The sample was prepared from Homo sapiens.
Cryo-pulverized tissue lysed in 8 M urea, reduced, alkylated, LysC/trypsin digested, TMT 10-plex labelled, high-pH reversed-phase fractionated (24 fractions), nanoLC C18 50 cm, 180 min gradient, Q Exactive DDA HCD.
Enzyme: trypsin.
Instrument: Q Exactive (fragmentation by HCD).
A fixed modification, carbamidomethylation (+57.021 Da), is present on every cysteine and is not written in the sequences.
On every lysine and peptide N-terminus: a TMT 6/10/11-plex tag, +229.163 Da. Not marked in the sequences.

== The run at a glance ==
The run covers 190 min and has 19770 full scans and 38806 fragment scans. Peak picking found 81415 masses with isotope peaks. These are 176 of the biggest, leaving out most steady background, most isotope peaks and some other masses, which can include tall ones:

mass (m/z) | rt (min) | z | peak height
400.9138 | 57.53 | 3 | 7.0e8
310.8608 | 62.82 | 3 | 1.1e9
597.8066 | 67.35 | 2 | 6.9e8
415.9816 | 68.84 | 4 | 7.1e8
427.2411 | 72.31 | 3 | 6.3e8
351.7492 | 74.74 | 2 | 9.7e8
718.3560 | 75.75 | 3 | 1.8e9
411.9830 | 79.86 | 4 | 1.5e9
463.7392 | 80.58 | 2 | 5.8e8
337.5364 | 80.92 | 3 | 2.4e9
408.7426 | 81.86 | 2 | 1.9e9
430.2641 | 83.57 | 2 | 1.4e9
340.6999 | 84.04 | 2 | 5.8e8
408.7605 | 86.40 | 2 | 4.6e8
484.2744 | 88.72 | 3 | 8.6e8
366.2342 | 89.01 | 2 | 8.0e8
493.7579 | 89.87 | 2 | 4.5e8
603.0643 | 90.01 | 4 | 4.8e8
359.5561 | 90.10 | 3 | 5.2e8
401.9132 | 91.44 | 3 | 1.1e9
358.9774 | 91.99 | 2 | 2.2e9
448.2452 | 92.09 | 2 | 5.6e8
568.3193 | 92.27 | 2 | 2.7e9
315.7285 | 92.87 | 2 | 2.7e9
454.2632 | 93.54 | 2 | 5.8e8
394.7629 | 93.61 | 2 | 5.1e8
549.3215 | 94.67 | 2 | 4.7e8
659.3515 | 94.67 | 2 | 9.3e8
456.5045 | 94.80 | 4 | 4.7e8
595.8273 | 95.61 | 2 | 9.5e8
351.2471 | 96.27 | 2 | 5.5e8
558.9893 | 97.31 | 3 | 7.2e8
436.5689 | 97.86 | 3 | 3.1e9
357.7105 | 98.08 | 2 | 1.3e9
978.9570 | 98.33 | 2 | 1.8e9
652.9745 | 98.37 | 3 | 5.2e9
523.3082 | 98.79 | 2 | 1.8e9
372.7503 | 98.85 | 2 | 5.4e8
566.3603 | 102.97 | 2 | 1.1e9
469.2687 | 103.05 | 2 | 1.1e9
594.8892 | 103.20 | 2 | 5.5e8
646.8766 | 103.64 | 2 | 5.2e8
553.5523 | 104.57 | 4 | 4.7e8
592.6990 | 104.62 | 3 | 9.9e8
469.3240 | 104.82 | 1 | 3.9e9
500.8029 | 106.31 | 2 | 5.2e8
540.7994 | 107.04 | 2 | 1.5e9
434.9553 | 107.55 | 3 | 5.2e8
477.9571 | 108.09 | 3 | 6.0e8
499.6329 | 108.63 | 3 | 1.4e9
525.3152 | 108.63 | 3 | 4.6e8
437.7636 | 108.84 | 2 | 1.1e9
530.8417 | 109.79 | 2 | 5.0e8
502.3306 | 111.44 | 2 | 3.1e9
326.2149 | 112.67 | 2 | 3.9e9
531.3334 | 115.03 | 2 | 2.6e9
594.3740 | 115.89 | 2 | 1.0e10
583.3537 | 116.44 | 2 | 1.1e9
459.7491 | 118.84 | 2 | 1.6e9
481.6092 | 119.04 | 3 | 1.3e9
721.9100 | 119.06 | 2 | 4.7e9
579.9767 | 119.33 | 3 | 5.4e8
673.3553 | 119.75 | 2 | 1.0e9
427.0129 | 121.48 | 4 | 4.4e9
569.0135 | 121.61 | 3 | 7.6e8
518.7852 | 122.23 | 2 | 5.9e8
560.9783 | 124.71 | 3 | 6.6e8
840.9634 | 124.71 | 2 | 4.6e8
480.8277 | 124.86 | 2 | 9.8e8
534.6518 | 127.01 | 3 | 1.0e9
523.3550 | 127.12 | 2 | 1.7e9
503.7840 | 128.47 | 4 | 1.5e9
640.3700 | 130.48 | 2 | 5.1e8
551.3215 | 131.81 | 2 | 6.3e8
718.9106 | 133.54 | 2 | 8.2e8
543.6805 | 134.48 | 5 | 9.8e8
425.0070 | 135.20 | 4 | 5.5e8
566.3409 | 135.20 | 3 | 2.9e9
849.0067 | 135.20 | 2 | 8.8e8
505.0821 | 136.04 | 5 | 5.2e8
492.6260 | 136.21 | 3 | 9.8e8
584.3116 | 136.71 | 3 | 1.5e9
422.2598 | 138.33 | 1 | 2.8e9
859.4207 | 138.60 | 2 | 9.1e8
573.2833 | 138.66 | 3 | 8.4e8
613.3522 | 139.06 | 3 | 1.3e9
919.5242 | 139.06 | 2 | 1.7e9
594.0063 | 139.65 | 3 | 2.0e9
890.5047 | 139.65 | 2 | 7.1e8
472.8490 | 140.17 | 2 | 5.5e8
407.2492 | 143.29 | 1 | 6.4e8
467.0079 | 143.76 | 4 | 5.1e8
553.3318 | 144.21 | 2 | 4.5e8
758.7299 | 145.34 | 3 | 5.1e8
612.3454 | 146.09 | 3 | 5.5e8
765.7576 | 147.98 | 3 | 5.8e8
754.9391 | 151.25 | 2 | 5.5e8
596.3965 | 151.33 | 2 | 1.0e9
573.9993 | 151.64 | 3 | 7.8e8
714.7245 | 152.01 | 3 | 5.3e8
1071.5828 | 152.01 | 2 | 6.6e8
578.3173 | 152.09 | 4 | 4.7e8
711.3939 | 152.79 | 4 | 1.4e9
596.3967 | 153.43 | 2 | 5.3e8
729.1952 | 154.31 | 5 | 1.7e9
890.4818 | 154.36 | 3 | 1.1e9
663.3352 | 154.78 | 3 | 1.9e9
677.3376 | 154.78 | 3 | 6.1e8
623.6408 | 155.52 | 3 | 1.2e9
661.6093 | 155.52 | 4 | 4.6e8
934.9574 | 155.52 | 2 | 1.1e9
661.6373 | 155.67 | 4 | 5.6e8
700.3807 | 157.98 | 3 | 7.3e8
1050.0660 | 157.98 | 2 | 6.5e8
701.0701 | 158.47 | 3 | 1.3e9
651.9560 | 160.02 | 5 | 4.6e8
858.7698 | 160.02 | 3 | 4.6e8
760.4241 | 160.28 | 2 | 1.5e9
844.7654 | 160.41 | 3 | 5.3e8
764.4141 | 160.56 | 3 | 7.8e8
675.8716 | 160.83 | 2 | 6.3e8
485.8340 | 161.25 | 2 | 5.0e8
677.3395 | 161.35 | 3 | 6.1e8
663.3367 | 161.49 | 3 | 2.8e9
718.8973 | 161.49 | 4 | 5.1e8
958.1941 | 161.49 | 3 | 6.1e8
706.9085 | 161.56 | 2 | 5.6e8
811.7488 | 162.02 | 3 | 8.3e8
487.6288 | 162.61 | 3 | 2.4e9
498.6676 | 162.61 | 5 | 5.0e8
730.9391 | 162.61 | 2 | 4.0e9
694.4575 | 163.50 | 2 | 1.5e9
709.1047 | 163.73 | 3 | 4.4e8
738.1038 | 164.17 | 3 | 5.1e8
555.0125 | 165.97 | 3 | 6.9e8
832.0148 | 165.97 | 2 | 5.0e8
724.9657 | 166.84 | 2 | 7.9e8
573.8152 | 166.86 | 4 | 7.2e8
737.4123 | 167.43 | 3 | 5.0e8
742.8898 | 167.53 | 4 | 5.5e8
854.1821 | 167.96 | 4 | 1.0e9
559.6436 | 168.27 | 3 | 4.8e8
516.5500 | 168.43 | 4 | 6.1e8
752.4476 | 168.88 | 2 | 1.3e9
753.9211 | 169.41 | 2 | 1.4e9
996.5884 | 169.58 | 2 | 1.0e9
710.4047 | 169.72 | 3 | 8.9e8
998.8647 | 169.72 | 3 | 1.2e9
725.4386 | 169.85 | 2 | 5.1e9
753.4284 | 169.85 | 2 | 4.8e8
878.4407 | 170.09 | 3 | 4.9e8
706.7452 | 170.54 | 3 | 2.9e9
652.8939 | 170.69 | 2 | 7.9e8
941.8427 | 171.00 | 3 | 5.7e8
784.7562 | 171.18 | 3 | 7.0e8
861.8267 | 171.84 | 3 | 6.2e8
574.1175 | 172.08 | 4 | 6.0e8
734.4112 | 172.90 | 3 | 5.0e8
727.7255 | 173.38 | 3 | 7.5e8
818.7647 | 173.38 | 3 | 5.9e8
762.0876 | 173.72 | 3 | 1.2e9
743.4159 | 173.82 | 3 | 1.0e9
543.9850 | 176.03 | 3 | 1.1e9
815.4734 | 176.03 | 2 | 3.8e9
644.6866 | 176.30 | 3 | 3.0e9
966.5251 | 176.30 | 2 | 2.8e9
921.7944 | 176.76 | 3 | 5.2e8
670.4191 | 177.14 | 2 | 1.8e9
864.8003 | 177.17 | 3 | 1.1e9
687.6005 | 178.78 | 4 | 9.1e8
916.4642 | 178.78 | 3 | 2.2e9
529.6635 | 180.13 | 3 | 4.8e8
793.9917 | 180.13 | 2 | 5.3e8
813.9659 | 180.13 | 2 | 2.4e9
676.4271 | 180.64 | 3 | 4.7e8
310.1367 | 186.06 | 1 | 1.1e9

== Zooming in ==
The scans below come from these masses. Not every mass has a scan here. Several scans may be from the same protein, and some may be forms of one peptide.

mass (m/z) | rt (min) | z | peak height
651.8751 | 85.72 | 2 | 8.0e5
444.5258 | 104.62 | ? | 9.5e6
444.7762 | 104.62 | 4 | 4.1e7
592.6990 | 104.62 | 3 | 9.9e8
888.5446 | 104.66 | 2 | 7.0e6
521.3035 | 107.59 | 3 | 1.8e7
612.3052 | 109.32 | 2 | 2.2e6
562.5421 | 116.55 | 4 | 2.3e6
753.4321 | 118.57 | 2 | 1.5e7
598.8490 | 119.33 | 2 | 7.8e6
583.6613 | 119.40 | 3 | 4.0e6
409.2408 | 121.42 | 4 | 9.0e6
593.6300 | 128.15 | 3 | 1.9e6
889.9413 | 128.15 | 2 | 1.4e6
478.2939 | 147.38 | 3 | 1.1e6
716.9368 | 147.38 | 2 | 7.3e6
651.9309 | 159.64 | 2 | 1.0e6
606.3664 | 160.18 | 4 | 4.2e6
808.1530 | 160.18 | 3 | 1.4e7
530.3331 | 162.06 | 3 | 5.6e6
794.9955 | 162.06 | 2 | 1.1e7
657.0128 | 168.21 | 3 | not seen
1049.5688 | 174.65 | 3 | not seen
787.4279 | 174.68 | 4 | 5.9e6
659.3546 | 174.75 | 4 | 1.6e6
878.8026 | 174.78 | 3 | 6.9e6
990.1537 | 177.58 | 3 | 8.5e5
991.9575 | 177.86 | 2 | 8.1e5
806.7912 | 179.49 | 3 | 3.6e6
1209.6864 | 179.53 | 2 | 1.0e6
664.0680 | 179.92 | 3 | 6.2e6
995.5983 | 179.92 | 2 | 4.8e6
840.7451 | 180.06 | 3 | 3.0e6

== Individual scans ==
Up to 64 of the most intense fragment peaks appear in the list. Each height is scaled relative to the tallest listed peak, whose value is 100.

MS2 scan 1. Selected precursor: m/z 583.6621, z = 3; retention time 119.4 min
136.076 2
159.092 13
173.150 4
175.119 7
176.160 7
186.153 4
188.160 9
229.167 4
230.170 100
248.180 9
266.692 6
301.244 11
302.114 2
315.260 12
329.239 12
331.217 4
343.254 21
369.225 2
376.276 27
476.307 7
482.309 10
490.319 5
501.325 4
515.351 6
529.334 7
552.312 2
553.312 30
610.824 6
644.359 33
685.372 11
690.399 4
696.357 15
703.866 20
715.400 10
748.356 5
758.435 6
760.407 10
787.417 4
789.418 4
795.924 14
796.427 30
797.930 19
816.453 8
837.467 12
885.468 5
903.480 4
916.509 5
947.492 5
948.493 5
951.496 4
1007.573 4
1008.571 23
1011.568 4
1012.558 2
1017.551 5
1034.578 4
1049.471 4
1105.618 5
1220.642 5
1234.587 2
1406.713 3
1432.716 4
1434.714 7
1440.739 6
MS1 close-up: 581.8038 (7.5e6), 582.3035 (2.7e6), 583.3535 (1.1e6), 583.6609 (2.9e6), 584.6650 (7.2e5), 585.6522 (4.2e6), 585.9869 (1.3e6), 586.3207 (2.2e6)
Hits:
- LWDATSANERK (confidence 99%)
From: Apoptotic protease-activating factor 1 (APAF1, O14727)
Annotated peaks: 159.092 W immonium, 230.170 intact tag, 266.692 y2++, 315.260 a1, 331.217 y3++, 343.254 b1, 376.276 y1, 515.351 y2-NH3, 529.334 b2, 553.312 y8++, 610.824 y9++, 644.359 b3, 703.866 y10++, 715.400 b4, 758.435 y4-NH3, 816.453 b5, 885.468 b6-H2O, 903.480 b6, 916.509 y6-NH3, 1017.551 y7-NH3, 1034.578 y7, 1105.618 y8, 1220.642 y9, 1406.713 y10

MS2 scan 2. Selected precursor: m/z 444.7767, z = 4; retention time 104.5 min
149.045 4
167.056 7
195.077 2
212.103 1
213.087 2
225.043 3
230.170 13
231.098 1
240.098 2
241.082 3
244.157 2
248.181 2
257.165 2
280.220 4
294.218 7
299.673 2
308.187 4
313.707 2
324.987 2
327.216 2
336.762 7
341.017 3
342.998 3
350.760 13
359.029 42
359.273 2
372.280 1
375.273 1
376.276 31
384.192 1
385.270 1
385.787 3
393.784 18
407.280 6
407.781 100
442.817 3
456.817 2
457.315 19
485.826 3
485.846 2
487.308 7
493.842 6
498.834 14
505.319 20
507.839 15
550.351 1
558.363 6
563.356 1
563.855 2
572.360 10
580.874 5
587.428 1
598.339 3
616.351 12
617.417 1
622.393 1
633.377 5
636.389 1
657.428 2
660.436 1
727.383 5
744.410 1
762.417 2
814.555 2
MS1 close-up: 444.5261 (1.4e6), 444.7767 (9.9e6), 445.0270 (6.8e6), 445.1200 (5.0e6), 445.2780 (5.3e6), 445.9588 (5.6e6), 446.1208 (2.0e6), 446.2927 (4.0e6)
Hits:
- KLNVTEQEK (confidence 99%)
From: Alpha-enolase (ENO1, P06733)
Annotated peaks: 213.087 internal TE-H2O, 230.170 intact tag, 231.098 internal TE, 244.157 y2-H2O++, 294.218 b1++, 308.187 y3-H2O++, 350.760 b2++, 376.276 y1, 407.781 b3++, 457.315 b4++, 487.308 y2-H2O, 498.834 b5-H2O++, 505.319 y2, 507.839 b5++, 563.356 b6-H2O++, 563.855 b6-H2O++ isotope, 572.360 b6++, 587.428 b1, 616.351 y3-NH3, 633.377 y3, 636.389 b7++, 744.410 y4-H2O, 762.417 y4, 814.555 b3

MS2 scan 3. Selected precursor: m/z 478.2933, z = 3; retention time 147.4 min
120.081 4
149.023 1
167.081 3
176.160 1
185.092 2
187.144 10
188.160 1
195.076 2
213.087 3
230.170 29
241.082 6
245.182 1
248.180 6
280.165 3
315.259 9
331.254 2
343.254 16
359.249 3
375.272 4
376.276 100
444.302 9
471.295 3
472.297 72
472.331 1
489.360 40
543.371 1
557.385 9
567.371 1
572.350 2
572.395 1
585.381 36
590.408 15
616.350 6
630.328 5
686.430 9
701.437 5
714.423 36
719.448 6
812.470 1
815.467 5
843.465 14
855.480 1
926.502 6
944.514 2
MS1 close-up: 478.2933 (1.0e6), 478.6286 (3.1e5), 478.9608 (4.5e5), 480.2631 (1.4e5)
Hits:
- IELEETIK (confidence 99%)
From: NADH dehydrogenase [ubiquinone] 1 alpha subcomplex subunit 6 (NDUFA6, P56556)
Annotated peaks: 230.170 intact tag, 245.182 y2++, 315.259 a1, 343.254 b1, 359.249 y1-NH3, 376.276 y1, 444.302 a2, 472.297 b2, 472.331 y2-NH3, 489.360 y2, 557.385 a3, 567.371 b3-H2O, 572.395 y3-H2O, 585.381 b3, 590.408 y3, 686.430 a4, 701.437 y4-H2O, 714.423 b4, 719.448 y4, 815.467 a5, 843.465 b5, 926.502 b6-H2O, 944.514 b6

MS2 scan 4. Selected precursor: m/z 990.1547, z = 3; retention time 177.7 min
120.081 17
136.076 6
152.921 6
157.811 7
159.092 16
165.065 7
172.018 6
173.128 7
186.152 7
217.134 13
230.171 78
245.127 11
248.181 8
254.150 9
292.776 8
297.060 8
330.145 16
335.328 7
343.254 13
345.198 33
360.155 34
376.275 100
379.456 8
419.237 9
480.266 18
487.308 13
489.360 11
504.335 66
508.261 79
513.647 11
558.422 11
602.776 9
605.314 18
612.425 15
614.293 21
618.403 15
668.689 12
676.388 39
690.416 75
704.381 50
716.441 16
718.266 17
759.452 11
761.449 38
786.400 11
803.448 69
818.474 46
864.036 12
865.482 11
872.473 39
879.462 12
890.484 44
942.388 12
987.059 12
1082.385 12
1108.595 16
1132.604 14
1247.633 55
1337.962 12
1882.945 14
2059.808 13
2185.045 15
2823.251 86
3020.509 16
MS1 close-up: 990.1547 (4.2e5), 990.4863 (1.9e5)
Hits:
- DYPVVSIEDPFDQDDWGAWQK (confidence 99%)
From: Alpha-enolase (ENO1, P06733)
Annotated peaks: 120.081 F immonium, 136.076 Y immonium, 159.092 W immonium, 217.134 internal PF-CO, 230.171 intact tag, 245.127 internal PF, 345.198 b1, 360.155 internal DPF, 376.275 y1, 480.266 a2, 487.308 y2-NH3, 504.335 y2, 508.261 b2, 605.314 b3, 676.388 a4, 690.416 y3, 704.381 b4, 718.266 internal PFDQDD, 761.449 y4, 803.448 b5, 818.474 y5, 872.473 b6-H2O, 890.484 b6, 1132.604 b8, 1247.633 b9

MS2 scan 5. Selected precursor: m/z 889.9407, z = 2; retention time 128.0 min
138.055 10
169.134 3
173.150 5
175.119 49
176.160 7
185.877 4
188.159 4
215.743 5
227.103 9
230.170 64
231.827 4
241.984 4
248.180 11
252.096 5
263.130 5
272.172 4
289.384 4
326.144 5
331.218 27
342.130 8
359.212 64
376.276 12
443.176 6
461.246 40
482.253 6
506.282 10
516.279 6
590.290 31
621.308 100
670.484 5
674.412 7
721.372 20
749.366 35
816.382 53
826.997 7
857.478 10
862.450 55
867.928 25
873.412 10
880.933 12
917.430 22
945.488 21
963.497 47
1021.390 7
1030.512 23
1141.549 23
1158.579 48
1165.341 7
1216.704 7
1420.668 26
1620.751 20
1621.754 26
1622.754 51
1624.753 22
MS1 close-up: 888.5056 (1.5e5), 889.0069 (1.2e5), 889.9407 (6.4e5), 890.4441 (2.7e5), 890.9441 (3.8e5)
Hits:
- EFDQLTPEESQAR (confidence 99%)
From: Reticulocalbin-3 (RCN3, Q96D15)
Annotated peaks: 175.119 y1, 227.103 internal PE, 230.170 intact tag, 331.218 a1, 359.212 b1, 443.176 internal PEES, 461.246 y4, 506.282 b2, 590.290 y5, 621.308 b3, 721.372 a4, 749.366 b4, 816.382 y7, 862.450 b5, 880.933 p-H2O++, 917.430 y8, 945.488 b6-H2O, 963.497 b6, 1030.512 y9, 1141.549 y10-NH3, 1158.579 y10, 1420.668 y12

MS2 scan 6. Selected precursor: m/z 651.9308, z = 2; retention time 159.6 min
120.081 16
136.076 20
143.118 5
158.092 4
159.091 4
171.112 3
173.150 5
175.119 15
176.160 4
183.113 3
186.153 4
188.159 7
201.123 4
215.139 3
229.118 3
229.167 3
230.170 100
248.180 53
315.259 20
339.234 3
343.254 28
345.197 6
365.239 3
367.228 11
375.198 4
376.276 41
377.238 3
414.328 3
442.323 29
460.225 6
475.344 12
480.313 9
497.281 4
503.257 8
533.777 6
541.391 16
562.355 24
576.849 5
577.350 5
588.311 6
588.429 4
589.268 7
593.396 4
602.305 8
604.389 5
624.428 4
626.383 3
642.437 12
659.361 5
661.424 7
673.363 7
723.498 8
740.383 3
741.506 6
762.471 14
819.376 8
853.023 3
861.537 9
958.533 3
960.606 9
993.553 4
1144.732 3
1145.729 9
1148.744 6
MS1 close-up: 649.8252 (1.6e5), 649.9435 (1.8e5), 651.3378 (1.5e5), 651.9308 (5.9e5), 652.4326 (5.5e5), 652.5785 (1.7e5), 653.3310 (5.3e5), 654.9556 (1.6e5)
Hits:
- IVVTVWK (confidence 99%)
From: Trafficking protein particle complex subunit 14 (TRAPPC14, Q8WVR3)
Annotated peaks: 159.091 W immonium, 230.170 intact tag, 315.259 a1, 343.254 b1, 376.276 y1, 414.328 a2, 442.323 b2, 541.391 b3, 562.355 y2, 624.428 b4-H2O, 642.437 b4, 661.424 y3, 723.498 b5-H2O, 741.506 b5, 762.471 y4, 861.537 y5, 960.606 y6

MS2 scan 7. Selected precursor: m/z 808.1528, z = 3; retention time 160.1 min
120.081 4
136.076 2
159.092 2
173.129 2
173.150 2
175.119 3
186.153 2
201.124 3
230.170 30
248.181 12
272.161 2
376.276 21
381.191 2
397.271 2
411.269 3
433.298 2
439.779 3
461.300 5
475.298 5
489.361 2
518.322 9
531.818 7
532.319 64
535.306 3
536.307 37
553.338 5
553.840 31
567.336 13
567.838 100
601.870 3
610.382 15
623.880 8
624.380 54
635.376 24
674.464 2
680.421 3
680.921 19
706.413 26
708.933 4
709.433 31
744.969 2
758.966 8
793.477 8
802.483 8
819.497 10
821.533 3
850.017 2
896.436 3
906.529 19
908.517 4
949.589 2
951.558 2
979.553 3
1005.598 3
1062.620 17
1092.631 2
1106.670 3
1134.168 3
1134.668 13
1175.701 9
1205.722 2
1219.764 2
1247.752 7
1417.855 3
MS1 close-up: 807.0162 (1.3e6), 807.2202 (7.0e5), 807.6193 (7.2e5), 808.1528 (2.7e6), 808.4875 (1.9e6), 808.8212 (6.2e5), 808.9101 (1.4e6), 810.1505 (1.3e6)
Hits:
- SKFGANAILGVSLAVCK (confidence 99%)
From: Alpha-enolase (ENO1, P06733) (or a close relative)
Annotated peaks: 120.081 F immonium, 173.129 internal SL-CO, 201.124 internal SL, 230.170 intact tag, 272.161 internal SLA, 376.276 y1, 411.269 b3++, 439.779 b4++, 475.298 b5++, 531.818 y8++, 532.319 b6++, 536.307 y2, 567.838 b7++, 624.380 b8++, 635.376 y3, 674.464 b2, 680.421 y11++, 680.921 b9++, 706.413 y4, 709.433 b10++, 758.966 b11++, 793.477 b12-H2O++, 802.483 b12++, 819.497 y5, 821.533 b3, 850.017 b13-H2O++, 906.529 y6, 949.589 b5, 1005.598 y7, 1062.620 y8, 1106.670 a7, 1134.668 b7, 1175.701 y9, 1219.764 a8, 1247.752 b8, 1417.855 b10

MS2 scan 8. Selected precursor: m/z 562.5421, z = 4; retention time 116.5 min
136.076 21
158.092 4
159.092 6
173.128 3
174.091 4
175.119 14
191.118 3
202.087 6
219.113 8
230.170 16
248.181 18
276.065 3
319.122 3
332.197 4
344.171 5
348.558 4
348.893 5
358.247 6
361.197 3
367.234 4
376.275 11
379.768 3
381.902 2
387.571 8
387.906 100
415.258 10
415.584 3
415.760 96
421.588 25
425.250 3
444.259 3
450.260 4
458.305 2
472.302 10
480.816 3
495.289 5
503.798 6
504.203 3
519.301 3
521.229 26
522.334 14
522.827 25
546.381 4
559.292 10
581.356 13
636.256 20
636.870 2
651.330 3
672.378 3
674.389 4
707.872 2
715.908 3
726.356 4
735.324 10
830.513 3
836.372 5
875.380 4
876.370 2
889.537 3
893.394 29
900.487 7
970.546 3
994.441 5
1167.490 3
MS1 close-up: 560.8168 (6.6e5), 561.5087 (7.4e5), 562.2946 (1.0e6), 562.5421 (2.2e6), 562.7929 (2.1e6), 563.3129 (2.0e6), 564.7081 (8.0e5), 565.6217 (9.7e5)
Hits:
- KGADIM(ox)YTGTVDCWR (confidence 90%)
From: ADP/ATP translocase 3 (SLC25A6, P12236) (or a close relative)
Annotated peaks: 136.076 Y immonium, 158.092 y1-NH3, 159.092 W immonium, 175.119 y1, 230.170 intact tag, 276.065 internal DC, 344.171 y2-NH3, 358.247 b3++, 361.197 y2, 415.760 b4++, 472.302 b5++, 504.203 y3-NH3, 521.229 y3, 636.256 y4, 735.324 y5, 830.513 b4, 836.372 y6, 875.380 y7-H2O, 876.370 y7-NH3, 893.394 y7, 994.441 y8

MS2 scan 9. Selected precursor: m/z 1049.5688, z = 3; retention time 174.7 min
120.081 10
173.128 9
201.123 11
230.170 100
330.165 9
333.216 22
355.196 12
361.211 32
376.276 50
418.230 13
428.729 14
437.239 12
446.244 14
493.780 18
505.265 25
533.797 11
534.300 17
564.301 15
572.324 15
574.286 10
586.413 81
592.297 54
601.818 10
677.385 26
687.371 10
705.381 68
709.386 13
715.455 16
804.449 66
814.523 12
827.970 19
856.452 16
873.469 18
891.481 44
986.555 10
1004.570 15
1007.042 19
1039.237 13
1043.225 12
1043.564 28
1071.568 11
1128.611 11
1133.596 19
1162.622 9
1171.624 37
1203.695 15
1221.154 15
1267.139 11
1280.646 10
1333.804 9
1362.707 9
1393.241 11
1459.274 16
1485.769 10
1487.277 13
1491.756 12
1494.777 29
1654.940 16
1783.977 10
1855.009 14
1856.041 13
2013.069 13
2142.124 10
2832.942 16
Hits:
- MGSSLVSIESAAESSFLSYRVEPLK selected as M+1 (confidence 99%)
From: Macrophage mannose receptor 1 (MRC1, P22897)
Annotated peaks: 120.081 F immonium, 173.128 internal SL-CO, 201.123 internal SL, 230.170 intact tag, 330.165 internal SIE, 333.216 a1, 361.211 b1, 376.276 y1, 418.230 b2, 505.265 b3, 564.301 a4, 574.286 b4-H2O, 586.413 y3, 592.297 b4, 677.385 a5, 687.371 b5-H2O, 705.381 b5, 715.455 y4, 804.449 b6, 814.523 y5, 827.970 y12++, 873.469 b7-H2O, 891.481 b7, 986.555 b8-H2O, 1004.570 b8, 1007.042 y16++, 1043.225 p-H2O+++, 1043.564 p-NH3+++, 1071.568 y17++, 1133.596 b9, 1162.622 y19-H2O++, 1171.624 y19++, 1203.695 y8-NH3, 1221.154 y20++, 1280.646 b22++, 1333.804 y9, 1362.707 b12, 1393.241 y24++, 1491.756 b13, 1654.940 y12, 1783.977 y13, 1855.009 y14, 2013.069 y16, 2142.124 y17

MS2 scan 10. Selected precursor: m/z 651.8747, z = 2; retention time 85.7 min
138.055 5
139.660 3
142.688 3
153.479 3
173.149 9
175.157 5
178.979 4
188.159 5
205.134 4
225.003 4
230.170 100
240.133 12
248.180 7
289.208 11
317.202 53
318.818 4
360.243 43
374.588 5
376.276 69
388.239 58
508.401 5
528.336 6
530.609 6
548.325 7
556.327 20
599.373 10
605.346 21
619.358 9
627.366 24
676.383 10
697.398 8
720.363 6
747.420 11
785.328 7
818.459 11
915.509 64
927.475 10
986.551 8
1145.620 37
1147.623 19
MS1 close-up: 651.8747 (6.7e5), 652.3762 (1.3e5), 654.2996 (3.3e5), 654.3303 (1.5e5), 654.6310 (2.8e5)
Hits:
- SAPAAAGGDK (confidence 99%)
From: Neurabin-2 (PPP1R9B, Q96SB3)
Annotated peaks: 230.170 intact tag, 240.133 internal APA, 289.208 a1, 317.202 b1, 360.243 a2, 376.276 y1, 388.239 b2, 528.336 a4, 548.325 y3, 556.327 b4, 599.373 a5, 605.346 y4, 627.366 b5, 676.383 y5, 747.420 y6, 818.459 y7, 915.509 y8, 927.475 b9, 986.551 y9

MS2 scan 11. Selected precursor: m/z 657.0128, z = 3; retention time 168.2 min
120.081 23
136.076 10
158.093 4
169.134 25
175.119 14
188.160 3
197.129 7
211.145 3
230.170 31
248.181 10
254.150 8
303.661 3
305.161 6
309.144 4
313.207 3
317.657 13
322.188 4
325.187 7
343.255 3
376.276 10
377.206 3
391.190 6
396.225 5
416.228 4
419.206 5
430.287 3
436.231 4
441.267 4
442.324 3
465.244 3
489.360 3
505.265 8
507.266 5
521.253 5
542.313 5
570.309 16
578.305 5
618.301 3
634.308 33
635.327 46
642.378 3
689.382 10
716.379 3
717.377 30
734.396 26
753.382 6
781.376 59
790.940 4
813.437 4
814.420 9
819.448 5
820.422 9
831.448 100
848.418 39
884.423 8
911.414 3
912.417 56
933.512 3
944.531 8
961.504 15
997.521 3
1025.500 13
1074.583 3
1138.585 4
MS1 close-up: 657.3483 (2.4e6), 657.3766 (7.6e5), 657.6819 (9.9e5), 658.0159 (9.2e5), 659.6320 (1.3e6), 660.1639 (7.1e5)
Hits:
- M(ox)QEFMILPVGAANFR (confidence 99%)
From: Alpha-enolase (ENO1, P06733)
Annotated peaks: 120.081 F immonium, 158.093 y1-NH3, 169.134 internal PV-CO, 175.119 y1, 197.129 internal PV, 211.145 internal LP, 230.170 intact tag, 254.150 internal PVG, 305.161 y2-NH3, 322.188 y2, 325.187 internal PVGA, 377.206 b1, 396.225 internal PVGAA, 416.228 y8++, 419.206 y3-NH3, 436.231 y3, 441.267 b2-CH4SO, 505.265 b2, 507.266 y4, 570.309 b3-CH4SO, 578.305 y5, 618.301 y6-NH3, 634.308 b3, 635.327 y6, 717.377 b4-CH4SO, 734.396 y7, 753.382 a4, 781.376 b4, 814.420 y8-NH3, 831.448 y8, 848.418 b5-CH4SO, 884.423 a5, 912.417 b5, 944.531 y9, 961.504 b6-CH4SO, 1025.500 b6, 1074.583 b7-CH4SO, 1138.585 b7

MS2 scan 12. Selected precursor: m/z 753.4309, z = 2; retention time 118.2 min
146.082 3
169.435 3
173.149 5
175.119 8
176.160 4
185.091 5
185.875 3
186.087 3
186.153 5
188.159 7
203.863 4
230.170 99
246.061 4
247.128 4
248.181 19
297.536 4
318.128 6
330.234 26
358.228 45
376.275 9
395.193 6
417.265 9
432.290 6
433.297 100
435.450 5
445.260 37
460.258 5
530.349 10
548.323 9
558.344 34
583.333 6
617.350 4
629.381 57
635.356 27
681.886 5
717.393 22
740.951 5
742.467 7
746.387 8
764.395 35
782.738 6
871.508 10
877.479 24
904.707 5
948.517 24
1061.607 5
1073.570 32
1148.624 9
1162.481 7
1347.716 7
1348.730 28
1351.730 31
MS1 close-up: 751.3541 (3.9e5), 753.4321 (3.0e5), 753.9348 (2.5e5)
Hits:
- QSLAIESDGK (confidence 99%)
From: Phosphatidylcholine transfer protein (PCTP, Q9UKL6)
Annotated peaks: 230.170 intact tag, 330.234 a1, 358.228 b1, 376.275 y1, 417.265 a2, 433.297 y2, 445.260 b2, 530.349 a3, 548.323 y3, 558.344 b3, 617.350 y4-H2O, 629.381 b4, 635.356 y4, 742.467 b5, 746.387 y5-H2O, 764.395 y5, 871.508 b6, 877.479 y6, 948.517 y7, 1061.607 y8, 1073.570 b8, 1148.624 y9

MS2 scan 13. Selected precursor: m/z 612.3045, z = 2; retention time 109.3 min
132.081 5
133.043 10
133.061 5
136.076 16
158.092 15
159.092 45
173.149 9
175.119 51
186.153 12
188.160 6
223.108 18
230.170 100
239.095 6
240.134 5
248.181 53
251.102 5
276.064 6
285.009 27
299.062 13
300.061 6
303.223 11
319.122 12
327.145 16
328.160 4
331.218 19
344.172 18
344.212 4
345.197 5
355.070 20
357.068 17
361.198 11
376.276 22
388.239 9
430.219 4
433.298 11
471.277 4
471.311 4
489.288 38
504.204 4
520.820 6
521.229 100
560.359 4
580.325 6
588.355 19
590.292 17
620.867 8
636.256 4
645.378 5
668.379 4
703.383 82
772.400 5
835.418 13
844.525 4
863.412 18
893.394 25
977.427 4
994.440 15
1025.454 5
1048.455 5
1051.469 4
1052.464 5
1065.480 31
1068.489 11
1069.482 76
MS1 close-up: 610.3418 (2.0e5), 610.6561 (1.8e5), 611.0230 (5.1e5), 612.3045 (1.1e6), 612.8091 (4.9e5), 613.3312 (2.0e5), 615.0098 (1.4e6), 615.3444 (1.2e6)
Relative to scan 8, this peptide measures about 1023.54 Da lighter. The peaks in common include that scan's y1, y2, y3, y4 and y7.
Hits:
- TGTVDCWR (confidence 99%)
From: ADP/ATP translocase 3 (SLC25A6, P12236) (or a close relative)
Annotated peaks: 133.043 C(cam) immonium, 158.092 y1-NH3, 159.092 W immonium, 175.119 y1, 230.170 intact tag, 276.064 internal DC, 303.223 a1, 331.218 b1, 344.172 y2-NH3, 361.198 y2, 388.239 b2, 471.277 b3-H2O, 489.288 b3, 504.204 y3-NH3, 521.229 y3, 560.359 a4, 588.355 b4, 636.256 y4, 703.383 b5, 835.418 a6, 863.412 b6, 893.394 y7

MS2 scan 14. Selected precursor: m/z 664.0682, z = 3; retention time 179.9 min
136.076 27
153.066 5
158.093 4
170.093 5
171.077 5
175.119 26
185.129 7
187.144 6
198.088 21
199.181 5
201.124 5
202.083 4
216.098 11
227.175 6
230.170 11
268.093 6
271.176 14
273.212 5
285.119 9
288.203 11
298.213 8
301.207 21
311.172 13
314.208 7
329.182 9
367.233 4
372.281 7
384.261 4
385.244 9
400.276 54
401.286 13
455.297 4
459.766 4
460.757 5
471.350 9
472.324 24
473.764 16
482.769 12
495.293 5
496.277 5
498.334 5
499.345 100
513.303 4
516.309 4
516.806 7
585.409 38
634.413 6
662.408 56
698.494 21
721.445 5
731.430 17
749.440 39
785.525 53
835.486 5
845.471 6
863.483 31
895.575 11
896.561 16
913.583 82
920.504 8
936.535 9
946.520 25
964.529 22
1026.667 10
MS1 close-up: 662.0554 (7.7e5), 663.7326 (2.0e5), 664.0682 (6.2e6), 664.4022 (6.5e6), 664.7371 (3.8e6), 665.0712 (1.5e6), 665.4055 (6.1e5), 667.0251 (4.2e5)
Hits:
- AVVYSNTIQSIIAIIR (confidence 99%)
From: Guanine nucleotide-binding protein G(i) subunit alpha-1 (GNAI1, P63096)
Annotated peaks: 136.076 Y immonium, 158.093 y1-NH3, 175.119 y1, 185.129 internal IA, 198.088 internal NT-H2O, 199.181 internal II-CO, 201.124 internal SI, 202.083 internal SN, 216.098 internal NT, 227.175 internal II, 230.170 intact tag, 271.176 y2-NH3, 273.212 a1, 288.203 y2, 298.213 internal IIA, 301.207 b1, 311.172 internal NTI-H2O, 314.208 internal SII, 329.182 internal NTI, 372.281 a2, 384.261 y3-NH3, 385.244 internal SIIA, 400.276 b2, 401.286 y3, 455.297 y4-NH3, 471.350 a3, 472.324 y4, 499.345 b3, 585.409 y5, 634.413 a4, 662.408 b4, 698.494 y6, 721.445 a5, 731.430 b5-H2O, 749.440 b5, 785.525 y7, 835.486 a6, 845.471 b6-H2O, 863.483 b6, 895.575 y8-H2O, 896.561 y8-NH3, 913.583 y8, 936.535 a7, 946.520 b7-H2O, 964.529 b7, 1026.667 y9

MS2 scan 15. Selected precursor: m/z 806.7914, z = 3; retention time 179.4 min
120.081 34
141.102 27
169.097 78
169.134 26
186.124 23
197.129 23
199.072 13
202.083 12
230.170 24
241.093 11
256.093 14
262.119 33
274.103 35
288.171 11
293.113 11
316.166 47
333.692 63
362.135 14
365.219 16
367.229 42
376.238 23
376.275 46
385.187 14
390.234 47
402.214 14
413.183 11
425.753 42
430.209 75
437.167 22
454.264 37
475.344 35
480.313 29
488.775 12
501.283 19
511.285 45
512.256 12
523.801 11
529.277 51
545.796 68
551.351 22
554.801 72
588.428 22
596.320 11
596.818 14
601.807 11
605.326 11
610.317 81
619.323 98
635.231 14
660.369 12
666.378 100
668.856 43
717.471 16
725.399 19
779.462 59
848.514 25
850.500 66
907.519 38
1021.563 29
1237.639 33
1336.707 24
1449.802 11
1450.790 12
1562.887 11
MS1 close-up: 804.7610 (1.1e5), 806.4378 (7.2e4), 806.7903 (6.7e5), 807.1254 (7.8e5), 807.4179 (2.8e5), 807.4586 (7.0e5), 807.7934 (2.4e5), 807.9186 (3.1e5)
Hits:
- HIADLAGNSEVILPVPAFNVI (confidence 99%)
From: Alpha-enolase (ENO1, P06733)
Annotated peaks: 120.081 F immonium, 141.102 internal PA-CO, 169.097 internal PA, 169.134 internal PV-CO, 197.129 internal PV, 202.083 internal NS, 230.170 intact tag, 262.119 internal FN, 316.166 internal PAF, 333.692 b4++, 365.219 internal PVPA, 367.229 b1, 390.234 b5++, 425.753 b6++, 430.209 internal PAFN, 454.264 b7++, 480.313 b2, 511.285 b8++, 529.277 internal PAFNV, 545.796 b9-H2O++, 551.351 b3, 554.801 b9++, 610.317 b10-H2O++, 619.323 b10++, 660.369 y6, 666.378 b4, 668.856 b11++, 725.399 b12++, 779.462 b5, 850.500 b6, 907.519 b7, 1021.563 b8, 1237.639 b10, 1336.707 b11, 1449.802 b12, 1562.887 b13

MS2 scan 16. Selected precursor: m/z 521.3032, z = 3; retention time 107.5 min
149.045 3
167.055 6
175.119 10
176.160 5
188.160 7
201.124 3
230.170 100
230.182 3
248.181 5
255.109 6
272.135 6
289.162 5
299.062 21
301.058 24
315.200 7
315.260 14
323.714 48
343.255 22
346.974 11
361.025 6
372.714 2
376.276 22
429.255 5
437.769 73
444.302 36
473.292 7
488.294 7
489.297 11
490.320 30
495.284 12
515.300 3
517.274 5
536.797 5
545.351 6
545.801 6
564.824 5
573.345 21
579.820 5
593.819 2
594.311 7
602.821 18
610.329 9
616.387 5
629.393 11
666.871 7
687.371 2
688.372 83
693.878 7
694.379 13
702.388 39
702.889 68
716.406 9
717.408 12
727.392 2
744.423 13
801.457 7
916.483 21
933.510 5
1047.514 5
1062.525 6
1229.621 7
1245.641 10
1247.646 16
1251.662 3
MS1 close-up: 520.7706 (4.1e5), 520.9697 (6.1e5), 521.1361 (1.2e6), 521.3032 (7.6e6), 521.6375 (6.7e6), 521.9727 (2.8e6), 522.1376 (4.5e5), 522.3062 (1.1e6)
Hits:
- TLEDLDRNK (confidence 85%)
- LTEDLDRNK (confidence 15%)
The order of two neighbouring residues is in doubt.
From: Reticulocalbin-3 (RCN3, Q96D15)
Annotated peaks, taking the likeliest candidate: 230.170 intact tag, 272.135 internal DR, 315.200 y3-NH3++, 323.714 y3++, 372.714 y4-NH3++, 376.276 y1, 429.255 y5-NH3++, 437.769 y5++, 444.302 b2, 473.292 y2-NH3, 490.320 y2, 495.284 y6++, 515.300 p-H2O+++, 536.797 b7++, 545.351 a3, 573.345 b3, 593.819 b8++, 629.393 y3-NH3, 688.372 b4, 744.423 y4-NH3, 801.457 b5, 916.483 b6

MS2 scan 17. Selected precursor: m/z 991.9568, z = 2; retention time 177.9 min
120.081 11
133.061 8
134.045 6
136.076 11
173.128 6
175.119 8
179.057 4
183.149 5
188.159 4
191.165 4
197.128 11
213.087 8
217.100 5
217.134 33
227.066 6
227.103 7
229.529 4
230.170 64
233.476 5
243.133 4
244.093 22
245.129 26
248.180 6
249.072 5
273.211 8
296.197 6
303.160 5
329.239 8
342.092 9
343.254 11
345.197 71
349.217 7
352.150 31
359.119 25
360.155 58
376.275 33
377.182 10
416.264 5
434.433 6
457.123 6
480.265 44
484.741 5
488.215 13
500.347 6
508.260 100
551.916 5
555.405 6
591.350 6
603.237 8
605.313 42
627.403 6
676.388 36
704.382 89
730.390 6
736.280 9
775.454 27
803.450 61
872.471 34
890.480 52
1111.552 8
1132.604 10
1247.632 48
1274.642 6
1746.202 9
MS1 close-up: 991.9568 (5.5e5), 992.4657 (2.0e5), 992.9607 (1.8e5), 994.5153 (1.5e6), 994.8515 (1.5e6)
Relative to scan 4, this peptide measures about 985.54 Da lighter. The peaks in common include scan 4's b1, b2, b3, b4, b5, b6, b8 and b9.
Hits:
- DYPVVSIEDPFDQDD (confidence 99%)
From: Alpha-enolase (ENO1, P06733) (or a close relative)
Annotated peaks: 120.081 F immonium, 134.045 y1, 136.076 Y immonium, 197.128 internal PV, 213.087 internal DP, 217.134 internal PF-CO, 230.170 intact tag, 243.133 internal IE, 244.093 internal DQ, 245.129 internal PF, 249.072 y2, 296.197 internal PVV, 345.197 b1, 359.119 y3-H2O, 360.155 internal DPF, 480.265 a2, 488.215 internal PFDQ, 508.260 b2, 603.237 internal PFDQD, 605.313 b3, 676.388 a4, 704.382 b4, 736.280 y6, 775.454 a5, 803.450 b5, 872.471 b6-H2O, 890.480 b6, 1132.604 b8, 1247.632 b9

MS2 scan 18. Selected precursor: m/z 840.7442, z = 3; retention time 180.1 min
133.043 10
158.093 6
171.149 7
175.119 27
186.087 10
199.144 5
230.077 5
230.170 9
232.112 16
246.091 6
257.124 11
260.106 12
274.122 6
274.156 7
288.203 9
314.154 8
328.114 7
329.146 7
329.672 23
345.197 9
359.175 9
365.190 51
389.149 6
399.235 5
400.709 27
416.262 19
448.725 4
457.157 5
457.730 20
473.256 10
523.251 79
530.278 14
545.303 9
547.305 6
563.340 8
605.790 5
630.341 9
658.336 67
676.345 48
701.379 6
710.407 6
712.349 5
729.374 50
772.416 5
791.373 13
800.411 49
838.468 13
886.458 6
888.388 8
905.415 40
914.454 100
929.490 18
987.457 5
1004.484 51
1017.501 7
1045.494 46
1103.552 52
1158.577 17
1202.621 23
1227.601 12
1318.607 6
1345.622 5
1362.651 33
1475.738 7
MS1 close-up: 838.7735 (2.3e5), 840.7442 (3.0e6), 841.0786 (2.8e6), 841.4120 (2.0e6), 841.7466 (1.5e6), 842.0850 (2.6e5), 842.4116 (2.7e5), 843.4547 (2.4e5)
Hits:
- DQGQAANMLCVVVNDMEQLR (confidence 99%)
From: Protein unc-13 homolog D (UNC13D, Q70J99)
Annotated peaks: 133.043 C(cam) immonium, 158.093 y1-NH3, 171.149 internal VV-CO, 175.119 y1, 186.087 internal QG, 199.144 internal VV, 230.077 internal ND, 230.170 intact tag, 232.112 internal CV-CO, 246.091 internal NM, 257.124 internal GQA, 260.106 internal CV, 274.122 internal LC, 288.203 y2, 329.146 internal VND, 329.672 y5-H2O++, 345.197 b1, 359.175 internal NML, 389.149 internal MEQ, 399.235 y3-NH3, 416.262 y3, 473.256 b2, 530.278 b3, 545.303 y4, 630.341 a4, 658.336 b4, 676.345 y5, 701.379 a5, 712.349 b5-NH3, 729.374 b5, 772.416 a6, 791.373 y6, 800.411 b6, 886.458 a7, 888.388 y7-NH3, 905.415 y7, 914.454 b7, 987.457 y8-NH3, 1004.484 y8, 1017.501 a8, 1045.494 b8, 1103.552 y9, 1158.577 b9, 1202.621 y10, 1318.607 b10, 1345.622 y11-NH3, 1362.651 y11, 1475.738 y12

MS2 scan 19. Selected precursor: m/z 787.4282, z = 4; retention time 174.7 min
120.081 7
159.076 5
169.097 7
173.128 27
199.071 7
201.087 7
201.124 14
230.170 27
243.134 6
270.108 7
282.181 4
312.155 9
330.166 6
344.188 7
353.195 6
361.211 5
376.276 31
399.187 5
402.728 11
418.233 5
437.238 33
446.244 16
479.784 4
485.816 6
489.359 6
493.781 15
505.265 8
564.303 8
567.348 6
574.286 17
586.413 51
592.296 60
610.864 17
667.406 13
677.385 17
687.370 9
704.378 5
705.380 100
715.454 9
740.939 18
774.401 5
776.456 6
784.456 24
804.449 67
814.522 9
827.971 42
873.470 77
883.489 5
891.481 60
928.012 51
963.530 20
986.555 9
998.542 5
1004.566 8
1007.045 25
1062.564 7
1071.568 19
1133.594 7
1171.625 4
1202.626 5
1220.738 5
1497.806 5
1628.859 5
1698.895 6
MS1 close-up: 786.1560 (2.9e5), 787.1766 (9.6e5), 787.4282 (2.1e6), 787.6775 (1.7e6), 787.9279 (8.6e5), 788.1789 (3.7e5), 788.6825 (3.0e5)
Hits:
- MGSSLVSIESAAESSFLSYRVEPLK selected as M+1 (confidence 99%)
From: Macrophage mannose receptor 1 (MRC1, P22897)
Annotated peaks: 120.081 F immonium, 159.076 internal SA, 173.128 internal SL-CO, 201.087 internal AE, 201.124 internal SL, 230.170 intact tag, 243.134 internal IE, 312.155 internal SIE-H2O, 330.166 internal SIE, 361.211 b1, 376.276 y1, 418.233 b2, 485.816 y6++, 489.359 y2, 505.265 b3, 564.303 a4, 567.348 y7++, 574.286 b4-H2O, 586.413 y3, 592.296 b4, 610.864 y8++, 667.406 y9++, 677.385 a5, 687.370 b5-H2O, 705.380 b5, 715.454 y4, 740.939 y10++, 776.456 a6, 784.456 y11++, 804.449 b6, 814.522 y5, 827.971 y12++, 873.470 b7-H2O, 883.489 y13-H2O++, 891.481 b7, 928.012 y14++, 963.530 y15++, 986.555 b8-H2O, 998.542 y16-NH3++, 1004.566 b8, 1007.045 y16++, 1062.564 y17-H2O++, 1071.568 y17++, 1171.625 y19++, 1202.626 b10-H2O

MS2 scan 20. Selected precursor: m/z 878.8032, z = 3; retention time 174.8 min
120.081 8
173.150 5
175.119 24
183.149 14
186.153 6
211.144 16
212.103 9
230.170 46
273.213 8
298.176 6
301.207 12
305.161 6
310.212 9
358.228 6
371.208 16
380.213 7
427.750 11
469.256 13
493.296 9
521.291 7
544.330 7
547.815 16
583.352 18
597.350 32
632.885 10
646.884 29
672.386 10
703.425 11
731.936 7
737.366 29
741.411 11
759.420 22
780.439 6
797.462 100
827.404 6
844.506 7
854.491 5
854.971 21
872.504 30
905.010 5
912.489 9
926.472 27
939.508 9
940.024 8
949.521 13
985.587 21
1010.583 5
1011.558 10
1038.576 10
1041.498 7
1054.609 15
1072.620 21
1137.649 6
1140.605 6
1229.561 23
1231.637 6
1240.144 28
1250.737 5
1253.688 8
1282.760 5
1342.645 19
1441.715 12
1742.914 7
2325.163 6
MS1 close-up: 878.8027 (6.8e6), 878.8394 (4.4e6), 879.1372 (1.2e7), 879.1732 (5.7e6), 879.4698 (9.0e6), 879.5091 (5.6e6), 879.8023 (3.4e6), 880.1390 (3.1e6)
Hits:
- AGYTDKVVIGMDVAASEFFR (confidence 99%)
From: Alpha-enolase (ENO1, P06733)
Annotated peaks: 120.081 F immonium, 175.119 y1, 230.170 intact tag, 273.213 a1, 301.207 b1, 305.161 y2-NH3, 358.228 b2, 469.256 y3, 493.296 a3, 521.291 b3, 547.815 b6++, 597.350 b7++, 646.884 b8++, 703.425 b9++, 731.936 b10++, 737.366 b5, 797.462 b11++, 827.404 y7, 854.971 b12++, 926.472 y8, 940.024 b14++, 949.521 y15++, 1041.498 y9, 1229.561 y11, 1342.645 y12, 1441.715 y13

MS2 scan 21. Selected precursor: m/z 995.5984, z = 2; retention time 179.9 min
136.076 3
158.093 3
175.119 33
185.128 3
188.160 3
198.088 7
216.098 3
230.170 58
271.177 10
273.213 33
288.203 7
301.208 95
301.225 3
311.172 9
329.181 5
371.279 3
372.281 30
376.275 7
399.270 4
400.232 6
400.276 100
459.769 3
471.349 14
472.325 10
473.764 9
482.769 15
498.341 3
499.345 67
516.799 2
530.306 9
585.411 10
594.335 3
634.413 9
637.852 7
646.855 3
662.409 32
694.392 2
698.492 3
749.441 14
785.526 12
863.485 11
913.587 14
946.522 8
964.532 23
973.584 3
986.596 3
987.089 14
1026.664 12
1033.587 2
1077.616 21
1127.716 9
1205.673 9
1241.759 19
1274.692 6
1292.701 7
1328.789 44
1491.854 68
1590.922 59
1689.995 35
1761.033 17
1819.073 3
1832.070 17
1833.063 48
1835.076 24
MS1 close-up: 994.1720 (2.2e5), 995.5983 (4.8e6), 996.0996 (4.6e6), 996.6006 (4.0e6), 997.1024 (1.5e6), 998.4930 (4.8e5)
Same neutral mass as scan 14, in a different charge state and at about the same time. Shared peaks include that scan's y1, y2, y4, y5, y6, y7, y8 and y9.
Hits:
- AVVYSNTIQSIIAIIR (confidence 99%)
From: Guanine nucleotide-binding protein G(i) subunit alpha-1 (GNAI1, P63096)
Annotated peaks: 136.076 Y immonium, 158.093 y1-NH3, 175.119 y1, 185.128 internal IA, 198.088 internal NT-H2O, 216.098 internal NT, 230.170 intact tag, 271.177 y2-NH3, 273.213 a1, 288.203 y2, 301.208 b1, 311.172 internal NTI-H2O, 329.181 internal NTI, 372.281 a2, 400.276 b2, 471.349 a3, 472.325 y4, 499.345 b3, 585.411 y5, 634.413 a4, 662.409 b4, 698.492 y6, 749.441 b5, 785.526 y7, 863.485 b6, 913.587 y8, 946.522 b7-H2O, 964.532 b7, 986.596 p-H2O++, 987.089 p-NH3++, 1026.664 y9, 1077.616 b8, 1127.716 y10, 1205.673 b9, 1241.759 y11, 1274.692 b10-H2O, 1292.701 b10, 1328.789 y12, 1491.854 y13, 1590.922 y14, 1689.995 y15

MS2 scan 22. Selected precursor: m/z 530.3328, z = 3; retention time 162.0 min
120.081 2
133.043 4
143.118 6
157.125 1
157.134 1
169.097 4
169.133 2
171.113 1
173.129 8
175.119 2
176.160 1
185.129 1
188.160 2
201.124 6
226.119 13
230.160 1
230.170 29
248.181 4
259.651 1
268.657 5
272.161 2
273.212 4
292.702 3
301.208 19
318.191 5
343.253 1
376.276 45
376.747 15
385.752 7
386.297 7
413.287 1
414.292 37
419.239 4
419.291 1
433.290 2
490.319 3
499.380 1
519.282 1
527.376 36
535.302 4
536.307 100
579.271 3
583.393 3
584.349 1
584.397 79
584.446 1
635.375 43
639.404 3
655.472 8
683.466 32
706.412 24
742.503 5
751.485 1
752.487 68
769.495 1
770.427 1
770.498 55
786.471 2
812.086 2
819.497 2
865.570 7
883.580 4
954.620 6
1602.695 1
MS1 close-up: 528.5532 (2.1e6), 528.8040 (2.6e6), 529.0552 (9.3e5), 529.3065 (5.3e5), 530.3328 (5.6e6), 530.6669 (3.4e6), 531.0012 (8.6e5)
Compared with scan 7, the neutral mass is about 833.46 Da lighter. Shared peaks include scan 7's y1, y2, y3, y4 and y5. Moved by the same mass: that scan's b7 to 301.208 (b1 here), b8 to 414.292 (b2 here), b10 to 584.397 (b4 here).
Hits:
- AILGVSLAVCK (confidence 99%)
From: Alpha-enolase (ENO1, P06733) (or a close relative)
Annotated peaks: 133.043 C(cam) immonium, 143.118 internal LG-CO, 157.134 internal LA-CO, 171.113 internal LG, 173.129 internal SL-CO, 185.129 internal LA, 201.124 internal SL, 230.170 intact tag, 268.657 y2++, 272.161 internal SLA, 273.212 a1, 301.208 b1, 318.191 y3++, 376.276 y1, 386.297 a2, 414.292 b2, 499.380 a3, 519.282 y2-NH3, 527.376 b3, 536.307 y2, 584.397 b4, 635.375 y3, 655.472 a5, 683.466 b5, 706.412 y4, 742.503 a6, 752.487 b6-H2O, 770.498 b6, 819.497 y5, 865.570 b7-H2O, 883.580 b7, 954.620 b8

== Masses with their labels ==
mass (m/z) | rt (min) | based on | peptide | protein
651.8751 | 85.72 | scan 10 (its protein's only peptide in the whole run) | SAPAAAGGDK | PPP1R9B (rests on one peptide)
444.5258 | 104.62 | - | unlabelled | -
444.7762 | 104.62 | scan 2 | KLNVTEQEK | ENO1
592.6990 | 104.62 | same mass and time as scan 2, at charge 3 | KLNVTEQEK | ENO1
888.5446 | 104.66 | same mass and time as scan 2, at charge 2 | KLNVTEQEK | ENO1
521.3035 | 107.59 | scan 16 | TLEDLDRNK | RCN3
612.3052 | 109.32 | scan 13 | TGTVDCWR | SLC25A6 (or a close relative)
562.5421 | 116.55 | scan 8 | KGADIM(ox)YTGTVDCWR | SLC25A6 (or a close relative)
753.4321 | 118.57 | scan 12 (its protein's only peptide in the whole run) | QSLAIESDGK | PCTP (rests on one peptide)
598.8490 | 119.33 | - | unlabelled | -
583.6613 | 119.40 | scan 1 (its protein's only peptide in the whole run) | LWDATSANERK | APAF1 (rests on one peptide)
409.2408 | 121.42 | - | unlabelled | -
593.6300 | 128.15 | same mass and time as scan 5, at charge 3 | EFDQLTPEESQAR | RCN3
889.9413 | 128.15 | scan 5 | EFDQLTPEESQAR | RCN3
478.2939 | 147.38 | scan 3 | IELEETIK | NDUFA6
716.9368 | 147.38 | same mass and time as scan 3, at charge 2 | IELEETIK | NDUFA6
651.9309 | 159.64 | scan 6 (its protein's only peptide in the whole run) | IVVTVWK | TRAPPC14 (rests on one peptide)
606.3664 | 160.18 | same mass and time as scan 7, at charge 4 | SKFGANAILGVSLAVCK | ENO1 (or a close relative)
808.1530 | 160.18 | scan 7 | SKFGANAILGVSLAVCK | ENO1 (or a close relative)
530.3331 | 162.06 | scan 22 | AILGVSLAVCK | ENO1 (or a close relative)
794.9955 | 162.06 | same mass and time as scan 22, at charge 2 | AILGVSLAVCK | ENO1 (or a close relative)
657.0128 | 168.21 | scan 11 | M(ox)QEFMILPVGAANFR | ENO1
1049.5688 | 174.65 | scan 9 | MGSSLVSIESAAESSFLSYRVEPLK selected as M+1 | MRC1
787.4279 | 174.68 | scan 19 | MGSSLVSIESAAESSFLSYRVEPLK selected as M+1 | MRC1
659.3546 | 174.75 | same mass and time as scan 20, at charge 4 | AGYTDKVVIGMDVAASEFFR | ENO1
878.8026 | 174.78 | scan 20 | AGYTDKVVIGMDVAASEFFR | ENO1
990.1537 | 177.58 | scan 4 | DYPVVSIEDPFDQDDWGAWQK | ENO1
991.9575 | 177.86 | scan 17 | DYPVVSIEDPFDQDD | ENO1 (or a close relative)
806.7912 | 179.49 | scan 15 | HIADLAGNSEVILPVPAFNVI | ENO1
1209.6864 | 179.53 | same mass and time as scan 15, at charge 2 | HIADLAGNSEVILPVPAFNVI | ENO1
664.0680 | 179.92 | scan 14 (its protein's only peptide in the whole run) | AVVYSNTIQSIIAIIR | GNAI1 (rests on one peptide)
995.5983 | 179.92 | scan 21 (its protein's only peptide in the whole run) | AVVYSNTIQSIIAIIR | GNAI1 (rests on one peptide)
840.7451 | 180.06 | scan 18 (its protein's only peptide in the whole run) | DQGQAANMLCVVVNDMEQLR | UNC13D (rests on one peptide)

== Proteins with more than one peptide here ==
- Scans 2, 4, 7, 11, 15, 17, 20 and 22: 8 peptides of Alpha-enolase (ENO1, P06733). These scans cover residues 81-89, 104-120, 133-153, 165-179, 234-253 and 286-306 of its 434 residues. 3 of the peptides could also come from a close relative.
- Scans 5 and 16: 2 peptides of Reticulocalbin-3 (RCN3, Q96D15). These scans cover residues 67-79 and 208-216 of its 328 residues.
- Scans 8 and 13: 2 peptides of ADP/ATP translocase 3 (SLC25A6, P12236). These scans cover residues 245-259 of its 298 residues. Each could also come from a close relative.